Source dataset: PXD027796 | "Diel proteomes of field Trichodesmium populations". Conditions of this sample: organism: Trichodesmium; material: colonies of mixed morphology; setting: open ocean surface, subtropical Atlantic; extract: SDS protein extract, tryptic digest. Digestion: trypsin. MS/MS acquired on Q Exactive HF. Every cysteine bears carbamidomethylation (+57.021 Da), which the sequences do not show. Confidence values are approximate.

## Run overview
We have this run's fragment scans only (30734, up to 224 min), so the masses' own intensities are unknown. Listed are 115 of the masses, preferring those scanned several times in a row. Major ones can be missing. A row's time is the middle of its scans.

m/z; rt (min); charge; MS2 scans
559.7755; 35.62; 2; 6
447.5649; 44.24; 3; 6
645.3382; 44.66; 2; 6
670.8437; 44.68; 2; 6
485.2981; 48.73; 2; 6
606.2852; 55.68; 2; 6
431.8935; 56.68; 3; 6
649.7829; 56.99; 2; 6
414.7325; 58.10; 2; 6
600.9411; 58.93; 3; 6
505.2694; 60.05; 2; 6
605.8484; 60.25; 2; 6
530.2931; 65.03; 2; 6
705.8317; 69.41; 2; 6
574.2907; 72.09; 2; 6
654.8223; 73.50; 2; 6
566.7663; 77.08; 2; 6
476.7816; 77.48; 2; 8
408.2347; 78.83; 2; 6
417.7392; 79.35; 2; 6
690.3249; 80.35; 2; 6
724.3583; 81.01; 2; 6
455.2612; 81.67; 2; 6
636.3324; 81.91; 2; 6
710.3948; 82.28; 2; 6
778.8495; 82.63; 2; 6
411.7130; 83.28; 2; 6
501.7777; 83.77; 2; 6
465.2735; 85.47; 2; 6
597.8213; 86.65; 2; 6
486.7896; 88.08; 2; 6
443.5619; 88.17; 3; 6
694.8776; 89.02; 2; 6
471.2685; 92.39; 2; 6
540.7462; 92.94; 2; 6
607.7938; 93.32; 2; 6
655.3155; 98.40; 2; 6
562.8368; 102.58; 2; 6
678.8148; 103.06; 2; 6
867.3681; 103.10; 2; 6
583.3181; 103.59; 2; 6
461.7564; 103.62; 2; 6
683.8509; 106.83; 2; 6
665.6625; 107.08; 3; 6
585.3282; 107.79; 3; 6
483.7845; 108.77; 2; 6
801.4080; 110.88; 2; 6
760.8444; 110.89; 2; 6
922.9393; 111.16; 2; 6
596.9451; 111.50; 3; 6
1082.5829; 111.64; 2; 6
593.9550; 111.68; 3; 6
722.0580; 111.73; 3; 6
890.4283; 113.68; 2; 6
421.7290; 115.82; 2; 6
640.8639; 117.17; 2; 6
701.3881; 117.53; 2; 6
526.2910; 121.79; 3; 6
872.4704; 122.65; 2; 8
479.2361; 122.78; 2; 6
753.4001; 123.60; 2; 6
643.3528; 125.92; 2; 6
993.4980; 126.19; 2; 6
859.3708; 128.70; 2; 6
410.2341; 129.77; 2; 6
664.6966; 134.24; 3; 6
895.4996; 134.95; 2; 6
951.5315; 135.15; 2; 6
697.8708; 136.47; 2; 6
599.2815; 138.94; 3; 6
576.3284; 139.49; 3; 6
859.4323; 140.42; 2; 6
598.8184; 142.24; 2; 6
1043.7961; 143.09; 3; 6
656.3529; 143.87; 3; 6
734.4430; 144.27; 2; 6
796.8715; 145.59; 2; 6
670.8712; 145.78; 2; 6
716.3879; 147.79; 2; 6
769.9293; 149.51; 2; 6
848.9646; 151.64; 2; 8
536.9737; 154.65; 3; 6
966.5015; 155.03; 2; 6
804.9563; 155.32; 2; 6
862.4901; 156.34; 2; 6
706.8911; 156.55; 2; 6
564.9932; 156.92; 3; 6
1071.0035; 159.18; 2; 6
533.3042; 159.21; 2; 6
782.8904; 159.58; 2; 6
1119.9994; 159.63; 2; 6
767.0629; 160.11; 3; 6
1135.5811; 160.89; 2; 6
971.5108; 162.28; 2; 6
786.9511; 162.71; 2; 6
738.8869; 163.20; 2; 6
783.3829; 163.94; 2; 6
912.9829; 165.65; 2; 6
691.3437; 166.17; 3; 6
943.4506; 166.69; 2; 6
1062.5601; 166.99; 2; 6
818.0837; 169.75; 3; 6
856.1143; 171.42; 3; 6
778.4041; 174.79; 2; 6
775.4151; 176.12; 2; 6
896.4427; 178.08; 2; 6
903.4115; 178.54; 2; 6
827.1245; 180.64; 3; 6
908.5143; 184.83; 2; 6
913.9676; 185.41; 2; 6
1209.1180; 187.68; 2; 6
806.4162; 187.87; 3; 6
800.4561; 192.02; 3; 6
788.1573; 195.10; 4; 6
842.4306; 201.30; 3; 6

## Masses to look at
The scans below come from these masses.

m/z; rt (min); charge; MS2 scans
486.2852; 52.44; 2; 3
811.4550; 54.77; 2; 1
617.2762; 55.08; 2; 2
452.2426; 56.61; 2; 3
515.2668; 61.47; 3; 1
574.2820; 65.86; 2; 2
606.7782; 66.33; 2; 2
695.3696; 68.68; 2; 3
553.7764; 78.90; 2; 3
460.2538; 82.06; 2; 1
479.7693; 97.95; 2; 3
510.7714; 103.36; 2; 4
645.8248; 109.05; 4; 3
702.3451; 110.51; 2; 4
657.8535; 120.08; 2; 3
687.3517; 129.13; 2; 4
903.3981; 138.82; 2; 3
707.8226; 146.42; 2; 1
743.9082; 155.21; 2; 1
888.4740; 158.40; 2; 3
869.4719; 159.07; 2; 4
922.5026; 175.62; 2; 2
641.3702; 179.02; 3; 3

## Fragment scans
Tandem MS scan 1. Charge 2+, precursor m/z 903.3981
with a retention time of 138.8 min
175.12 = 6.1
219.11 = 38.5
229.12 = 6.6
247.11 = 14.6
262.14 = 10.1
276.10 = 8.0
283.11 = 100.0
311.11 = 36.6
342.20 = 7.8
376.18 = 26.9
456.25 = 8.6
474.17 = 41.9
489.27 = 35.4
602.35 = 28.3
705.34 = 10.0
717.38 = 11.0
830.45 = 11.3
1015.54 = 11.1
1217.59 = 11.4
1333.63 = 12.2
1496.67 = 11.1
Fragment matches:
| m/z | ion |
|---|---|
| 262.14 | y2+ |
| 376.18 | y3+ |
| 489.27 | y4+ |
| 602.35 | y5+ |
| 717.38 | y6+ |
| 830.45 | y7+ |
| 1015.54 | y9+ |
| 1217.59 | y11+ |
| 311.11 | b2+ |
| 474.17 | b3+ |
| 247.11 | b2-CH4SO+ |
| 283.11 | a2+ |
| 229.12 | internal LD |
| 456.25 | internal NLDI |
Likeliest peptide: M[Oxidation]YYDSDANLDILNDK (99%)

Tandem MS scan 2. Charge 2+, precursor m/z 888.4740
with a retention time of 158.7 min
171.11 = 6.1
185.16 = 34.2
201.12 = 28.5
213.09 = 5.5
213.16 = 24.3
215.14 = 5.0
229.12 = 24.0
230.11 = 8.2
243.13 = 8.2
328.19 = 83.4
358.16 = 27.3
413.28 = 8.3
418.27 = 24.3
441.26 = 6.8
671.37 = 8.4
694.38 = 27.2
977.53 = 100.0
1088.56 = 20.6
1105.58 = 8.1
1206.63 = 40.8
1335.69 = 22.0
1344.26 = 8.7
Fragment matches:
| m/z | ion |
|---|---|
| 418.27 | y4+ |
| 694.38 | y6+ |
| 977.53 | y9+ |
| 1105.58 | y10+ |
| 1206.63 | y11+ |
| 1335.69 | y12+ |
| 213.16 | b2+ |
| 328.19 | b3+ |
| 441.26 | b4+ |
| 671.37 | b6+ |
| 1088.56 | y10-NH3+ |
| 185.16 | a2+ |
| 413.28 | a4+ |
| 171.11 | internal GI |
| 201.12 | internal DL-CO |
| 215.14 | internal LE-CO |
| 229.12 | internal DL |
| 230.11 | internal TQ |
| 243.13 | internal LE |
| 358.16 | internal DLE |
Likeliest peptide: LVDLETQPSVFETGIK (99%)

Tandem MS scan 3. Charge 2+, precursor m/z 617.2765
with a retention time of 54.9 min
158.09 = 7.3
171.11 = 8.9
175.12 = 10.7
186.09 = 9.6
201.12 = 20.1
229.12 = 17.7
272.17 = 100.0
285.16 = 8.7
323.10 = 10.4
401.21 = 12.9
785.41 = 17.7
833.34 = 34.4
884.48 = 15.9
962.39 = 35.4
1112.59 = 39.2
Fragment matches:
| m/z | ion |
|---|---|
| 175.12 | y1+ |
| 272.17 | y2+ |
| 401.21 | y3+ |
| 186.09 | b2+ |
| 323.10 | b3+ |
| 833.34 | b9+ |
| 962.39 | b10+ |
| 158.09 | a2+ |
| 171.11 | internal GL |
Likeliest peptide: NADGLAGPDEPR, carrying a sodium ion in place of a proton (+21.982 Da) at an undetermined site (40%); something unlisted (60%)

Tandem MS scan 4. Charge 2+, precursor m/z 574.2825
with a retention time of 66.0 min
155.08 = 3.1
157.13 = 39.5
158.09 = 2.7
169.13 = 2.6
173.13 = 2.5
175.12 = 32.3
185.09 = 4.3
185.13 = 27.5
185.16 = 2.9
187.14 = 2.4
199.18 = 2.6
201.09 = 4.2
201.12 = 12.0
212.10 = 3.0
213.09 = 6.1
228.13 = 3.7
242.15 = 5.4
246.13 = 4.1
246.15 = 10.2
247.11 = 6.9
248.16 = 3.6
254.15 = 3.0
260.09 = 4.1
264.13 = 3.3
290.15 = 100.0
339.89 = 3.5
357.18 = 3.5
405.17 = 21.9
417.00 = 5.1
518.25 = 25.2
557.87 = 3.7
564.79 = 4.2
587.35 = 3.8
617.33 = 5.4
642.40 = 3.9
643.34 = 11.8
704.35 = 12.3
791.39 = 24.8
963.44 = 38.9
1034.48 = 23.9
Fragment matches:
| m/z | ion |
|---|---|
| 175.12 | y1+ |
| 290.15 | y2+ |
| 405.17 | y3+ |
| 518.25 | y4+ |
| 617.33 | y5+ |
| 704.35 | y6+ |
| 791.39 | y7+ |
| 963.44 | y9+ |
| 1034.48 | y10+ |
| 185.13 | b2+ |
| 242.15 | b3+ |
| 357.18 | b4+ |
| 158.09 | y1-NH3+ |
| 157.13 | a2+ |
| 260.09 | internal GDS |
Likeliest peptide: LAGDSSVLDDR (99%)

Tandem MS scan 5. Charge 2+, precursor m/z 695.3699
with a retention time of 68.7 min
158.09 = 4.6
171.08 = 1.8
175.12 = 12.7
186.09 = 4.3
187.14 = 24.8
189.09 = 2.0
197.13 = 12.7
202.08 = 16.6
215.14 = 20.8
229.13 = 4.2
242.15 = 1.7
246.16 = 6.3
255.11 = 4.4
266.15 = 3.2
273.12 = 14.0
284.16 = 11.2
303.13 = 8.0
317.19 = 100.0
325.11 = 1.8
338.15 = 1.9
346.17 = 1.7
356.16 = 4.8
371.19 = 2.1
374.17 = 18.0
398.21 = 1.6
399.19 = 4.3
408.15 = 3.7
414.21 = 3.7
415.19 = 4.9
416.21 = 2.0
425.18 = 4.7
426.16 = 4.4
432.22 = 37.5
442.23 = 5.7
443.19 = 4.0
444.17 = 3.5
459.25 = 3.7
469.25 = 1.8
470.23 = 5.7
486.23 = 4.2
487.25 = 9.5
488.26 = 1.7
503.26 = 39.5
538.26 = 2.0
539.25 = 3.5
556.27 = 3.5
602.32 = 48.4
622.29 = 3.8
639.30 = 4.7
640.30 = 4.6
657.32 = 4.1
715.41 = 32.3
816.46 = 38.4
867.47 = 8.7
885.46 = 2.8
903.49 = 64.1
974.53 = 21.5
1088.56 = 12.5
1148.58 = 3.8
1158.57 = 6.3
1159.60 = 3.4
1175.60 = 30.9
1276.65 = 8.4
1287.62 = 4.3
Fragment matches:
| m/z | ion |
|---|---|
| 175.12 | y1+ |
| 246.16 | y2+ |
| 317.19 | y3+ |
| 432.22 | y4+ |
| 503.26 | y5+ |
| 602.32 | y6+ |
| 715.41 | y7+ |
| 816.46 | y8+ |
| 903.49 | y9+ |
| 974.53 | y10+ |
| 1088.56 | y11+ |
| 1175.60 | y12+ |
| 1276.65 | y13+ |
| 215.14 | b2+ |
| 416.21 | b4+ |
| 487.25 | b5+ |
| 158.09 | y1-NH3+ |
| 229.13 | y2-NH3+ |
| 414.21 | y4-H2O+ |
| 415.19 | y4-NH3+ |
| 486.23 | y5-NH3+ |
| 1158.57 | y12-NH3+ |
| 197.13 | b2-H2O+ |
| 284.16 | b3-H2O+ |
| 398.21 | b4-H2O+ |
| 399.19 | b4-NH3+ |
| 470.23 | b5-NH3+ |
| 556.27 | b6-H2O+ |
| 657.32 | b7-H2O+ |
| 187.14 | a2+ |
| 459.25 | a5+ |
| 171.08 | internal TS-H2O |
| 186.09 | internal NA |
| 189.09 | internal TS |
| 202.08 | internal SN |
| 255.11 | internal SNA-H2O |
| 273.12 | internal SNA |
| 303.13 | internal TSN |
| 374.17 | internal TSNA |
Likeliest peptide: ITSNASTIVAN[Deamidated]AAR (99%)

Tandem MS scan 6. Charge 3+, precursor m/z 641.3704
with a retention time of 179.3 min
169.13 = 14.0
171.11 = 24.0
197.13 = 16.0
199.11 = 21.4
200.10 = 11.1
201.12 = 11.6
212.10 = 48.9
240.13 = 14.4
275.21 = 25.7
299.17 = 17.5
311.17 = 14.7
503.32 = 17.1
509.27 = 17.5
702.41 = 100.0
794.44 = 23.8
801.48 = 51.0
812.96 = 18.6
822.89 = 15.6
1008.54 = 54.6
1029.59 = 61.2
Fragment matches:
| m/z | ion |
|---|---|
| 275.21 | y2+ |
| 503.32 | y4+ |
| 702.41 | y6+ |
| 801.48 | y7+ |
| 1029.59 | y9+ |
| 812.96 | y15++ |
| 197.13 | b2+ |
| 509.27 | b5+ |
| 794.44 | b8+ |
| 1008.54 | b10+ |
| 169.13 | a2+ |
| 171.11 | internal VA |
| 199.11 | internal PT |
| 200.10 | internal AQ |
| 212.10 | internal PN |
| 299.17 | internal VAQ |
| 311.17 | internal PNV |
Likeliest peptide: VPTPNVSVVDLVAQVEKK (99%)

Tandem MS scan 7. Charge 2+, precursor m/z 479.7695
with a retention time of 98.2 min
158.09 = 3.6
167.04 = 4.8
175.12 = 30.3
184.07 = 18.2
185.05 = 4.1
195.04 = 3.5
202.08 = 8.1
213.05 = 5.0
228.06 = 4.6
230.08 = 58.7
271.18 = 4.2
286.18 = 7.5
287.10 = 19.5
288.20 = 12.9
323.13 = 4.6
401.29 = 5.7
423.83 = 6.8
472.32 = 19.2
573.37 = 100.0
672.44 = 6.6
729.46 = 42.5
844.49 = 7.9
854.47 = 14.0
Fragment matches: none made
Likeliest peptide: no reliable match

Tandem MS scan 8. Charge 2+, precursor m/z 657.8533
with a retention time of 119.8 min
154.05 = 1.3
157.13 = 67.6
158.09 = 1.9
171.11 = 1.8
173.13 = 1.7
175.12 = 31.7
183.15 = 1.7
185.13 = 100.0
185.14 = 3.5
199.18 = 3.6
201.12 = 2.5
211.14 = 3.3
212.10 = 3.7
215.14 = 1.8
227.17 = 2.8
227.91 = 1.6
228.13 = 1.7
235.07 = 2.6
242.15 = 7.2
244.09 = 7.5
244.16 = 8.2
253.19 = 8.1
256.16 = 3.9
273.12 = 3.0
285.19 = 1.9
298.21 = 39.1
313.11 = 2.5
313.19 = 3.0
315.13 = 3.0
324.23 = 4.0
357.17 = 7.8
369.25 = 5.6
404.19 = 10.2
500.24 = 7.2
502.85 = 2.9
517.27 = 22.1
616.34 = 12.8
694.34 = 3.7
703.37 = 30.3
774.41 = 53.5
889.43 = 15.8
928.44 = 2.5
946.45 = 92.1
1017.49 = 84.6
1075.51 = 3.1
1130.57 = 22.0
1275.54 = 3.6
Fragment matches:
| m/z | ion |
|---|---|
| 175.12 | y1+ |
| 404.19 | y3+ |
| 517.27 | y4+ |
| 616.34 | y5+ |
| 703.37 | y6+ |
| 774.41 | y7+ |
| 889.43 | y8+ |
| 946.45 | y9+ |
| 1017.49 | y10+ |
| 1130.57 | y11+ |
| 185.13 | b2+ |
| 298.21 | b3+ |
| 369.25 | b4+ |
| 158.09 | y1-NH3+ |
| 273.12 | y2-NH3+ |
| 500.24 | y4-NH3+ |
| 928.44 | y9-H2O+ |
| 157.13 | a2+ |
| 199.18 | internal LL-CO |
| 227.17 | internal LL |
| 228.13 | internal LN |
| 242.15 | internal LAG |
| 244.09 | internal AGD |
| 315.13 | internal AGDA |
| 357.17 | internal LAGD |
Likeliest peptide: ALLAGDASVLNDR (99%)

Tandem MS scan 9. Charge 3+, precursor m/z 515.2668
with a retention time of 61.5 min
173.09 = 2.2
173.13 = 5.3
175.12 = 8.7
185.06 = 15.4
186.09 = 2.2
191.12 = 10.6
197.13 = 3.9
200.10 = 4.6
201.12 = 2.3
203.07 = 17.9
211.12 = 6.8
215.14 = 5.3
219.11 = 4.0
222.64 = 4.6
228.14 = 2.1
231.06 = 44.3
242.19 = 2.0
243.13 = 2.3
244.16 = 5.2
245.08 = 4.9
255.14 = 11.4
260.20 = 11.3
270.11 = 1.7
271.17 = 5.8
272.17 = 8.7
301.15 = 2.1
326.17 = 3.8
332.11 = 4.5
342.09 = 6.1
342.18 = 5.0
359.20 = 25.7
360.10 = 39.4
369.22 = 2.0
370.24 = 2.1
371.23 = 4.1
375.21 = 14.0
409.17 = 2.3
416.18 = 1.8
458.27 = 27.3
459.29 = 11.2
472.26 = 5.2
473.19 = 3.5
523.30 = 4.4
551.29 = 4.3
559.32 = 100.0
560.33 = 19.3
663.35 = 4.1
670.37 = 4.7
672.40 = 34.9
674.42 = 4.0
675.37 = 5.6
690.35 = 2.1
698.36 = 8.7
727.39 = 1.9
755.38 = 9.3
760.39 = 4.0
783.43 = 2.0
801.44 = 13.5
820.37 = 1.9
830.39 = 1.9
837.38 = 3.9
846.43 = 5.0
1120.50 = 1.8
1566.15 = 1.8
Fragment matches:
| m/z | ion |
|---|---|
| 260.20 | y2+ |
| 459.29 | y4+ |
| 560.33 | y5+ |
| 675.37 | y6+ |
| 846.43 | y8+ |
| 663.35 | y12++ |
| 219.11 | b2+ |
| 375.21 | b3+ |
| 472.26 | b4+ |
| 698.36 | b6+ |
| 755.38 | b7+ |
| 242.19 | y2-H2O+ |
| 370.24 | y3-H2O+ |
| 371.23 | y3-NH3+ |
| 690.35 | y13-NH3++ |
| 191.12 | a2+ |
| 670.37 | a6+ |
| 727.39 | a7+ |
Likeliest peptide: FARPPEGNDTAQIK (99%)

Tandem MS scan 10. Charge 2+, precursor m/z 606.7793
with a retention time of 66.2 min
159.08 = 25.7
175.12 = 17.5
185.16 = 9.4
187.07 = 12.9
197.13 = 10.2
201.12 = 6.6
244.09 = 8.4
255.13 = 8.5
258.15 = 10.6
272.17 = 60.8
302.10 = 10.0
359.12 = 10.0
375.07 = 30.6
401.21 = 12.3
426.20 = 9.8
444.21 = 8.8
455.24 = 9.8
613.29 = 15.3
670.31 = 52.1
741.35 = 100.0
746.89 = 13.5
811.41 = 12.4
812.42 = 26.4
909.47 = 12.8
Fragment matches:
| m/z | ion |
|---|---|
| 175.12 | y1+ |
| 272.17 | y2+ |
| 401.21 | y3+ |
| 613.29 | y5+ |
| 670.31 | y6+ |
| 741.35 | y7+ |
| 187.07 | b2+ |
| 302.10 | b3+ |
| 359.12 | b4+ |
| 159.08 | a2+ |
| 244.09 | internal ADG |
Likeliest peptide: N[Deamidated]ADGLAGPDEPR (98%)

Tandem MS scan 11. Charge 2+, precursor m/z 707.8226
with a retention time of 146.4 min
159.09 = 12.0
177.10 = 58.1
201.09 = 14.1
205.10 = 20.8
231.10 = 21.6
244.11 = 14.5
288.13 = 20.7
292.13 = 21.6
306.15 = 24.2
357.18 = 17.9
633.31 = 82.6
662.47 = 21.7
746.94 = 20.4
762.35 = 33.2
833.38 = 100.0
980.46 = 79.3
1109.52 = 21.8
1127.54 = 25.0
Fragment matches:
| m/z | ion |
|---|---|
| 633.31 | y5+ |
| 762.35 | y6+ |
| 833.38 | y7+ |
| 980.46 | y8+ |
| 1109.52 | y9+ |
| 205.10 | b2+ |
| 306.15 | b3+ |
| 288.13 | b3-H2O+ |
| 177.10 | a2+ |
| 201.09 | internal AE |
| 231.10 | internal TE |
| 159.09 | W immonium |
Likeliest peptide: GFTEFAETWNGR (99%)

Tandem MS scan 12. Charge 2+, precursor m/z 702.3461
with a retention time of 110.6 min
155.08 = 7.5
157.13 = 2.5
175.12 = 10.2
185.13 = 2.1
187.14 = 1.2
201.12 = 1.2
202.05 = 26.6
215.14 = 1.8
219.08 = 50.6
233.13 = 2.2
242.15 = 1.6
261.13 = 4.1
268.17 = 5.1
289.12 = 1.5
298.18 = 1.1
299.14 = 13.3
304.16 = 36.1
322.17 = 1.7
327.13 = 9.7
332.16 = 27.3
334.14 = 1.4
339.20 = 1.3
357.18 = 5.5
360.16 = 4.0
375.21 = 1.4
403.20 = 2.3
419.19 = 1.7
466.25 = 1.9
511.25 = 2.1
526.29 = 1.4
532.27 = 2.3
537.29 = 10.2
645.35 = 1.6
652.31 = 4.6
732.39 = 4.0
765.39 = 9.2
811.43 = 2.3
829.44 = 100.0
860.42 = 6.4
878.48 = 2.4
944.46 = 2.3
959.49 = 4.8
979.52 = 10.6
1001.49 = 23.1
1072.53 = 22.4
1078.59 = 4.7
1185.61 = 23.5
Fragment matches:
| m/z | ion |
|---|---|
| 175.12 | y1+ |
| 304.16 | y2+ |
| 419.19 | y3+ |
| 532.27 | y4+ |
| 645.35 | y5+ |
| 732.39 | y6+ |
| 829.44 | y7+ |
| 944.46 | y8+ |
| 1001.49 | y9+ |
| 1072.53 | y10+ |
| 1185.61 | y11+ |
| 219.08 | b2+ |
| 332.16 | b3+ |
| 403.20 | b4+ |
| 811.43 | y7-H2O+ |
| 155.08 | b2-CH4SO+ |
| 268.17 | b3-CH4SO+ |
| 339.20 | b4-CH4SO+ |
| 511.25 | b6-CH4SO+ |
| 375.21 | a4+ |
| 157.13 | internal LA-CO |
| 185.13 | internal LA |
| 201.12 | internal SI |
| 233.13 | internal M[Oxidation]L-CO |
| 242.15 | internal LAG |
| 261.13 | internal M[Oxidation]L |
| 298.18 | internal PSI |
| 357.18 | internal LAGD |
| 526.29 | internal PSILD |
Likeliest peptide: AM[Oxidation]LAGDPSILDER (99%)

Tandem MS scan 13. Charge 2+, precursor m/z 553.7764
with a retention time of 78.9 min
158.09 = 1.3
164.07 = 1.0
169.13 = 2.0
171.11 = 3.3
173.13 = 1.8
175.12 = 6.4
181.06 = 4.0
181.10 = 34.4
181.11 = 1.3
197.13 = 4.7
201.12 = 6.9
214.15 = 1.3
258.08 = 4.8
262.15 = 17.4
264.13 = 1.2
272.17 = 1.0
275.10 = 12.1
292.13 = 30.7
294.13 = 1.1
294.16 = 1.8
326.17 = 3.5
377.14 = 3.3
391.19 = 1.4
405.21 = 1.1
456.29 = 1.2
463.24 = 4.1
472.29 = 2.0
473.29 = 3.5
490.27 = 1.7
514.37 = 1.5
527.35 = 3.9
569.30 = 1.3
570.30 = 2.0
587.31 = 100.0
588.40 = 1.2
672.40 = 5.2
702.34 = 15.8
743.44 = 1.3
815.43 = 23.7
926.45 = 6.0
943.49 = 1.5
Fragment matches: none made
Likeliest peptide: unassigned

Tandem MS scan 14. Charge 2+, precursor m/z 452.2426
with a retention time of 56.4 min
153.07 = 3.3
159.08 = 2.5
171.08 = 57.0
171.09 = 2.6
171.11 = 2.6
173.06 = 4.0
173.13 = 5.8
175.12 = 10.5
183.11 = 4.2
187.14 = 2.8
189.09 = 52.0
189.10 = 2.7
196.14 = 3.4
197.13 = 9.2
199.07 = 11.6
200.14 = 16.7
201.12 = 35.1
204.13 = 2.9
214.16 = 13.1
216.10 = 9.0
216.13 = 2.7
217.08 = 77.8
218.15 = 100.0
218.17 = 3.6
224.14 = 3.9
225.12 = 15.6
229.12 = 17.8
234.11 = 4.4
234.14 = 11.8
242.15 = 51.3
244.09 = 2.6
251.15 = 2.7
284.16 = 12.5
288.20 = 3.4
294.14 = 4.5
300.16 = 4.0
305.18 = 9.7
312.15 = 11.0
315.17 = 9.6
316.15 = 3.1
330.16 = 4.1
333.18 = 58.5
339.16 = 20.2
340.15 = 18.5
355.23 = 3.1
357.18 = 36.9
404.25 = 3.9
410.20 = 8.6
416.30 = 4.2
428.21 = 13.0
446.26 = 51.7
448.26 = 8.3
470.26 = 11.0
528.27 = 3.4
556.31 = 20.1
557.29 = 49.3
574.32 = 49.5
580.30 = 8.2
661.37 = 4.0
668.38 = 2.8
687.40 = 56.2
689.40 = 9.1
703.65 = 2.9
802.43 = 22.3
Fragment matches: none made
Likeliest peptide: no reliable match

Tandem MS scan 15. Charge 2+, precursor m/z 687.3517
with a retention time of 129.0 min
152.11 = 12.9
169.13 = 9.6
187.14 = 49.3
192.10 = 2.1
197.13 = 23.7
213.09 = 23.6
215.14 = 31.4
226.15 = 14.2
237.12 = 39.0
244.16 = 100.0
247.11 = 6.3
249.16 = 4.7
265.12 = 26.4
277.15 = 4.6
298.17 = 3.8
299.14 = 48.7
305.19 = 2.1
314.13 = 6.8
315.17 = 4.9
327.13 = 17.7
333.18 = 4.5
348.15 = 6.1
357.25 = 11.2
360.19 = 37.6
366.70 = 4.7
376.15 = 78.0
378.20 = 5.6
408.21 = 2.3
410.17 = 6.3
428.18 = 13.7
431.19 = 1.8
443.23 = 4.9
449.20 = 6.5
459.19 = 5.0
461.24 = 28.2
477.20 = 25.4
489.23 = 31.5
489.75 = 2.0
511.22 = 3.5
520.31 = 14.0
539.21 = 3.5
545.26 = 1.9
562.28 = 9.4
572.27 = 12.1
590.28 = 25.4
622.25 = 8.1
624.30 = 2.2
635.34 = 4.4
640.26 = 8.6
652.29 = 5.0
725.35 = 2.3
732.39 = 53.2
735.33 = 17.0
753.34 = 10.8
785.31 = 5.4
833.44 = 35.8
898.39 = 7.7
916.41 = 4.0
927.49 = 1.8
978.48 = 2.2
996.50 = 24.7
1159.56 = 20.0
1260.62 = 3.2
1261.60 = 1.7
Fragment matches:
| m/z | ion |
|---|---|
| 244.16 | y2+ |
| 357.25 | y3+ |
| 520.31 | y4+ |
| 635.34 | y5+ |
| 732.39 | y6+ |
| 366.70 | y6++ |
| 833.44 | y7+ |
| 996.50 | y8+ |
| 1159.56 | y9+ |
| 1260.62 | y10+ |
| 215.14 | b2+ |
| 378.20 | b3+ |
| 226.15 | y2-H2O+ |
| 408.21 | y7-H2O++ |
| 978.48 | y8-H2O+ |
| 489.75 | y8-H2O++ |
| 197.13 | b2-H2O+ |
| 360.19 | b3-H2O+ |
| 624.30 | b5-H2O+ |
| 187.14 | a2+ |
| 213.09 | internal PD |
| 237.12 | internal TY-CO |
| 247.11 | internal TY-H2O |
| 249.16 | internal YI-CO |
| 265.12 | internal TY |
| 277.15 | internal YI |
| 299.14 | internal YY-CO |
| 314.13 | internal TPD |
| 327.13 | internal YY |
| 376.15 | internal PDY |
| 410.17 | internal TYY-H2O |
| 428.18 | internal TYY |
| 477.20 | internal YTPD |
| 489.23 | internal PDYI |
Likeliest peptide: LTYYTPDYIPK (99%)

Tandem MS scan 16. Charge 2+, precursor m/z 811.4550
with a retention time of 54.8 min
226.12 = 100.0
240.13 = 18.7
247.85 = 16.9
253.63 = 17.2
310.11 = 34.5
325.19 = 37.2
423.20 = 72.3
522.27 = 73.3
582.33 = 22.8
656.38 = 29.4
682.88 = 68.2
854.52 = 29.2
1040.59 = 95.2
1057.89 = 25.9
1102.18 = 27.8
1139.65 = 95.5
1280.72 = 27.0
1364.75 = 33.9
Fragment matches:
| m/z | ion |
|---|---|
| 854.52 | y9+ |
| 1040.59 | y11+ |
| 1139.65 | y12+ |
| 1364.75 | y14+ |
| 682.88 | y14++ |
| 582.33 | b5+ |
| 240.13 | b2-H2O+ |
| 226.12 | internal PQ |
| 325.19 | internal PQV |
Likeliest peptide: EKPQVGEVAAAGPGK[Methyl]R[Methyl] (30%); EKPQVGE[Methyl]VAAAGPGK[Methyl]R (5%); something unlisted (65%)

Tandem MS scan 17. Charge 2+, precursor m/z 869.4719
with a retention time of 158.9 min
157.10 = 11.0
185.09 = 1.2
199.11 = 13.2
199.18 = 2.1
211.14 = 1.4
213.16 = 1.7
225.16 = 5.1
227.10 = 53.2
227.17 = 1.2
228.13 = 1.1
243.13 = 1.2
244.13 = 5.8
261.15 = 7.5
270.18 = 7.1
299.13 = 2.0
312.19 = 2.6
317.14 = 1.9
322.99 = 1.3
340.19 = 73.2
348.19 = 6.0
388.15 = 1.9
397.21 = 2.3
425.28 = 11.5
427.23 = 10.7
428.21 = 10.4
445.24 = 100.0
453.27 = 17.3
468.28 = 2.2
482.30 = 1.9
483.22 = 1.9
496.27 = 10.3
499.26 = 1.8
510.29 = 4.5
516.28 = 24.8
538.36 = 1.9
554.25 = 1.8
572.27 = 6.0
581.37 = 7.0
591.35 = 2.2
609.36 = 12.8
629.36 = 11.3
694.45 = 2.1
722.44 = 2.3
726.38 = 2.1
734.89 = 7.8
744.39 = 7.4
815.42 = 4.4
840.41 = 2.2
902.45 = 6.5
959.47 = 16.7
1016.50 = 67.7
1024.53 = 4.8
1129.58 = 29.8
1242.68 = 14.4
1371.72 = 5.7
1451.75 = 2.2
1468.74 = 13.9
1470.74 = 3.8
Fragment matches:
| m/z | ion |
|---|---|
| 261.15 | y2+ |
| 348.19 | y3+ |
| 445.24 | y4+ |
| 516.28 | y5+ |
| 629.36 | y6+ |
| 744.39 | y7+ |
| 815.42 | y8+ |
| 902.45 | y9+ |
| 959.47 | y10+ |
| 1016.50 | y11+ |
| 1129.58 | y12+ |
| 1242.68 | y13+ |
| 1371.72 | y14+ |
| 1468.74 | y15+ |
| 734.89 | y15++ |
| 157.10 | b2+ |
| 270.18 | b3+ |
| 496.27 | b5+ |
| 609.36 | b6+ |
| 722.44 | b7+ |
| 244.13 | y2-NH3+ |
| 427.23 | y4-H2O+ |
| 428.21 | y4-NH3+ |
| 726.38 | y7-H2O+ |
| 1451.75 | y15-NH3+ |
| 591.35 | b6-H2O+ |
| 581.37 | a6+ |
| 694.45 | a7+ |
| 185.09 | internal PS |
| 199.11 | internal PE-CO |
| 199.18 | internal LI-CO |
| 211.14 | internal LP |
| 213.16 | internal VL |
| 227.10 | internal PE |
| 227.17 | internal LI |
| 228.13 | internal IGG |
| 243.13 | internal EL |
| 299.13 | internal PSN |
| 340.19 | internal LPE |
| 397.21 | internal DLAP |
| 453.27 | internal LPEL |
| 510.29 | internal PELIG |
Likeliest peptide: GVLPELIGGSADLAPSNK (99%)

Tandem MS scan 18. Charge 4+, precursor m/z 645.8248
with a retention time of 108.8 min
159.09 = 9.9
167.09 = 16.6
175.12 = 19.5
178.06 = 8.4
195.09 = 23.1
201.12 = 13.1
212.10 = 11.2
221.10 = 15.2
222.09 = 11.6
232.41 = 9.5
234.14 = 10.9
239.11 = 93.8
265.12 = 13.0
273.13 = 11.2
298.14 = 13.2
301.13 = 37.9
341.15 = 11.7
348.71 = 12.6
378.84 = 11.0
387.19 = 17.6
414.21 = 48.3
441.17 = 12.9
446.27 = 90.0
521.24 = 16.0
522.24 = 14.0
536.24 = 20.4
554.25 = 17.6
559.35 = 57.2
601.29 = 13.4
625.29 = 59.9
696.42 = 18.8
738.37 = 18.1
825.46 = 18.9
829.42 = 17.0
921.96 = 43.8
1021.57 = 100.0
Fragment matches:
| m/z | ion |
|---|---|
| 175.12 | y1+ |
| 446.27 | y4+ |
| 559.35 | y5+ |
| 696.42 | y6+ |
| 348.71 | y6++ |
| 825.46 | y7+ |
| 1021.57 | y9+ |
| 921.96 | y17++ |
| 239.11 | b2+ |
| 441.17 | b4+ |
| 554.25 | b5+ |
| 625.29 | b6+ |
| 738.37 | b7+ |
| 221.10 | b2-H2O+ |
| 536.24 | b5-H2O+ |
| 201.12 | internal SI |
| 387.19 | internal DSIA |
Likeliest peptide: THDSIALGEDGPTHQPVEHIASLR (90%)

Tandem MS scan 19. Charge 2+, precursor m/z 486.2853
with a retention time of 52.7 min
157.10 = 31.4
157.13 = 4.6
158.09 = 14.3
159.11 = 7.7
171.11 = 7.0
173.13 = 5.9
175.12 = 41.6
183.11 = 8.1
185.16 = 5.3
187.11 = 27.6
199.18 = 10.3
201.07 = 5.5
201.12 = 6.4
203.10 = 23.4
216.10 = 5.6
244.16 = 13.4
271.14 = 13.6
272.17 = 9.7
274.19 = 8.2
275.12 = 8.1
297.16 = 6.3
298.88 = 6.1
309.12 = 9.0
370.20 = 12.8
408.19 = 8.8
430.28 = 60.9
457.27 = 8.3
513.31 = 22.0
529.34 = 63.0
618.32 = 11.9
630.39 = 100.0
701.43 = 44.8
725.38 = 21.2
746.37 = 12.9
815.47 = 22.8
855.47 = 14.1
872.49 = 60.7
Fragment matches:
| m/z | ion |
|---|---|
| 175.12 | y1+ |
| 274.19 | y2+ |
| 430.28 | y4+ |
| 529.34 | y5+ |
| 630.39 | y6+ |
| 701.43 | y7+ |
| 815.47 | y8+ |
| 872.49 | y9+ |
| 157.10 | b2+ |
| 271.14 | b3+ |
| 158.09 | y1-NH3+ |
| 855.47 | y9-NH3+ |
| 173.13 | internal TV-CO |
| 183.11 | internal TV-H2O |
| 201.12 | internal TV |
Likeliest peptide: VGNATVGVVR (99%)

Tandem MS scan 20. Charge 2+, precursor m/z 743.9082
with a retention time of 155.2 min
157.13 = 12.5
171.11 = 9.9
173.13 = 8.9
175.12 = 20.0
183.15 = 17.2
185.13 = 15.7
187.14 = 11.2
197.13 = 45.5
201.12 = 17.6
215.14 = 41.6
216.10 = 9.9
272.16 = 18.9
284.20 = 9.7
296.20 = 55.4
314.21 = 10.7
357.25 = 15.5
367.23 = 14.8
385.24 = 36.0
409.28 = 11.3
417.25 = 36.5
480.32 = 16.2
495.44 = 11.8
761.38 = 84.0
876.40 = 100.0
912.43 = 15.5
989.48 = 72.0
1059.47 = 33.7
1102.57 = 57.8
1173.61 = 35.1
Fragment matches:
| m/z | ion |
|---|---|
| 175.12 | y1+ |
| 417.25 | y3+ |
| 761.38 | y7+ |
| 876.40 | y8+ |
| 989.48 | y9+ |
| 1102.57 | y10+ |
| 1173.61 | y11+ |
| 215.14 | b2+ |
| 314.21 | b3+ |
| 385.24 | b4+ |
| 197.13 | b2-H2O+ |
| 296.20 | b3-H2O+ |
| 367.23 | b4-H2O+ |
| 480.32 | b5-H2O+ |
| 187.14 | a2+ |
| 357.25 | a4+ |
| 157.13 | internal AL-CO |
| 171.11 | internal VA |
| 173.13 | internal TV-CO |
| 185.13 | internal AL |
| 201.12 | internal TV |
| 272.16 | internal TVA |
Likeliest peptide: ITVALLDGTADIER (99%)

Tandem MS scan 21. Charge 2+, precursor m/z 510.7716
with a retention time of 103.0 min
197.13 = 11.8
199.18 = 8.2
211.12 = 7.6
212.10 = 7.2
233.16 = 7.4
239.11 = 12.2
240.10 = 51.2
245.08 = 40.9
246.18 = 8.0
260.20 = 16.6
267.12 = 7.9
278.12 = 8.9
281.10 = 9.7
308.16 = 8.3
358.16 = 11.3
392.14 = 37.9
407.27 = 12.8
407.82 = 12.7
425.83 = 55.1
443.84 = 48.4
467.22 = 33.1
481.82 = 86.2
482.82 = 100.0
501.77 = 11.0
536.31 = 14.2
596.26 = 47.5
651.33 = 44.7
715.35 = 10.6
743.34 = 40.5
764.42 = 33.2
Fragment matches: none made
Likeliest peptide: no reliable match

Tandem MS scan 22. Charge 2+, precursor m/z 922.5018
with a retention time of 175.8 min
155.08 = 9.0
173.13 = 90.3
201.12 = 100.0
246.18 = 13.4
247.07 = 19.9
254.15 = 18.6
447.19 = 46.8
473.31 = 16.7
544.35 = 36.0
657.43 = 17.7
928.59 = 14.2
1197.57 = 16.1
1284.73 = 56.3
Fragment matches:
| m/z | ion |
|---|---|
| 246.18 | y2+ |
| 473.31 | y4+ |
| 544.35 | y5+ |
| 657.43 | y6+ |
| 928.59 | y9+ |
| 1284.73 | y13+ |
| 201.12 | b2+ |
| 447.19 | b4+ |
| 173.13 | a2+ |
| 247.07 | internal MD |
Likeliest peptide: TVMDIGGNQGTLIANIVK (90%)

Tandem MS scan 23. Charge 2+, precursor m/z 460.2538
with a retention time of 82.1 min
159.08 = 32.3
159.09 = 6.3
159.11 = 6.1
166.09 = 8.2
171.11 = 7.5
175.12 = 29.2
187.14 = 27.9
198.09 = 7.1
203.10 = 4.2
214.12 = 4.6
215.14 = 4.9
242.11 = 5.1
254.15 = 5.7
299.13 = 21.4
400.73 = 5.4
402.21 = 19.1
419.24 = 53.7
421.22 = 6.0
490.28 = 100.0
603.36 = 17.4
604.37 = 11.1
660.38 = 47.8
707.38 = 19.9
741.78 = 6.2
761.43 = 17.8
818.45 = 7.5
Fragment matches:
| m/z | ion |
|---|---|
| 175.12 | y1+ |
| 419.24 | y3+ |
| 490.28 | y4+ |
| 603.36 | y5+ |
| 660.38 | y6+ |
| 761.43 | y7+ |
| 818.45 | y8+ |
| 159.08 | b2+ |
| 402.21 | y3-NH3+ |
| 299.13 | b4-H2O+ |
| 171.11 | internal GI |
Likeliest peptide: TGTGIAPFR (99%)

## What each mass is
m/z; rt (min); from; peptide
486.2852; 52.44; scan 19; VGNATVGVVR
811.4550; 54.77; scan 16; EKPQVGEVAAAGPGK[Methyl]R[Methyl] (only a guess)
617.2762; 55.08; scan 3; NADGLAGPDEPR with a sodium ion in place of a proton (+21.982 Da) (unlocalised) (only a guess)
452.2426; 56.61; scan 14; unlabelled
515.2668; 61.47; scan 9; FARPPEGNDTAQIK
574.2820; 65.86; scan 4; LAGDSSVLDDR
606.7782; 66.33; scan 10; N[Deamidated]ADGLAGPDEPR
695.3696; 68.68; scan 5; ITSNASTIVAN[Deamidated]AAR
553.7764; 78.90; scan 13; unlabelled
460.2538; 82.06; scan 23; TGTGIAPFR
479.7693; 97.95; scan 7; unlabelled
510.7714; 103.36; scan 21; unlabelled
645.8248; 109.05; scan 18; THDSIALGEDGPTHQPVEHIASLR
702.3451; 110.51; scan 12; AM[Oxidation]LAGDPSILDER
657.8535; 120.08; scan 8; ALLAGDASVLNDR
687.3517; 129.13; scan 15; LTYYTPDYIPK
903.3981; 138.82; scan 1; M[Oxidation]YYDSDANLDILNDK
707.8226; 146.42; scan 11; GFTEFAETWNGR
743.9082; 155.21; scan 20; ITVALLDGTADIER
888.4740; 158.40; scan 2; LVDLETQPSVFETGIK
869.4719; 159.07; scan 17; GVLPELIGGSADLAPSNK
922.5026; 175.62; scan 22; TVMDIGGNQGTLIANIVK
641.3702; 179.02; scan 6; VPTPNVSVVDLVAQVEKK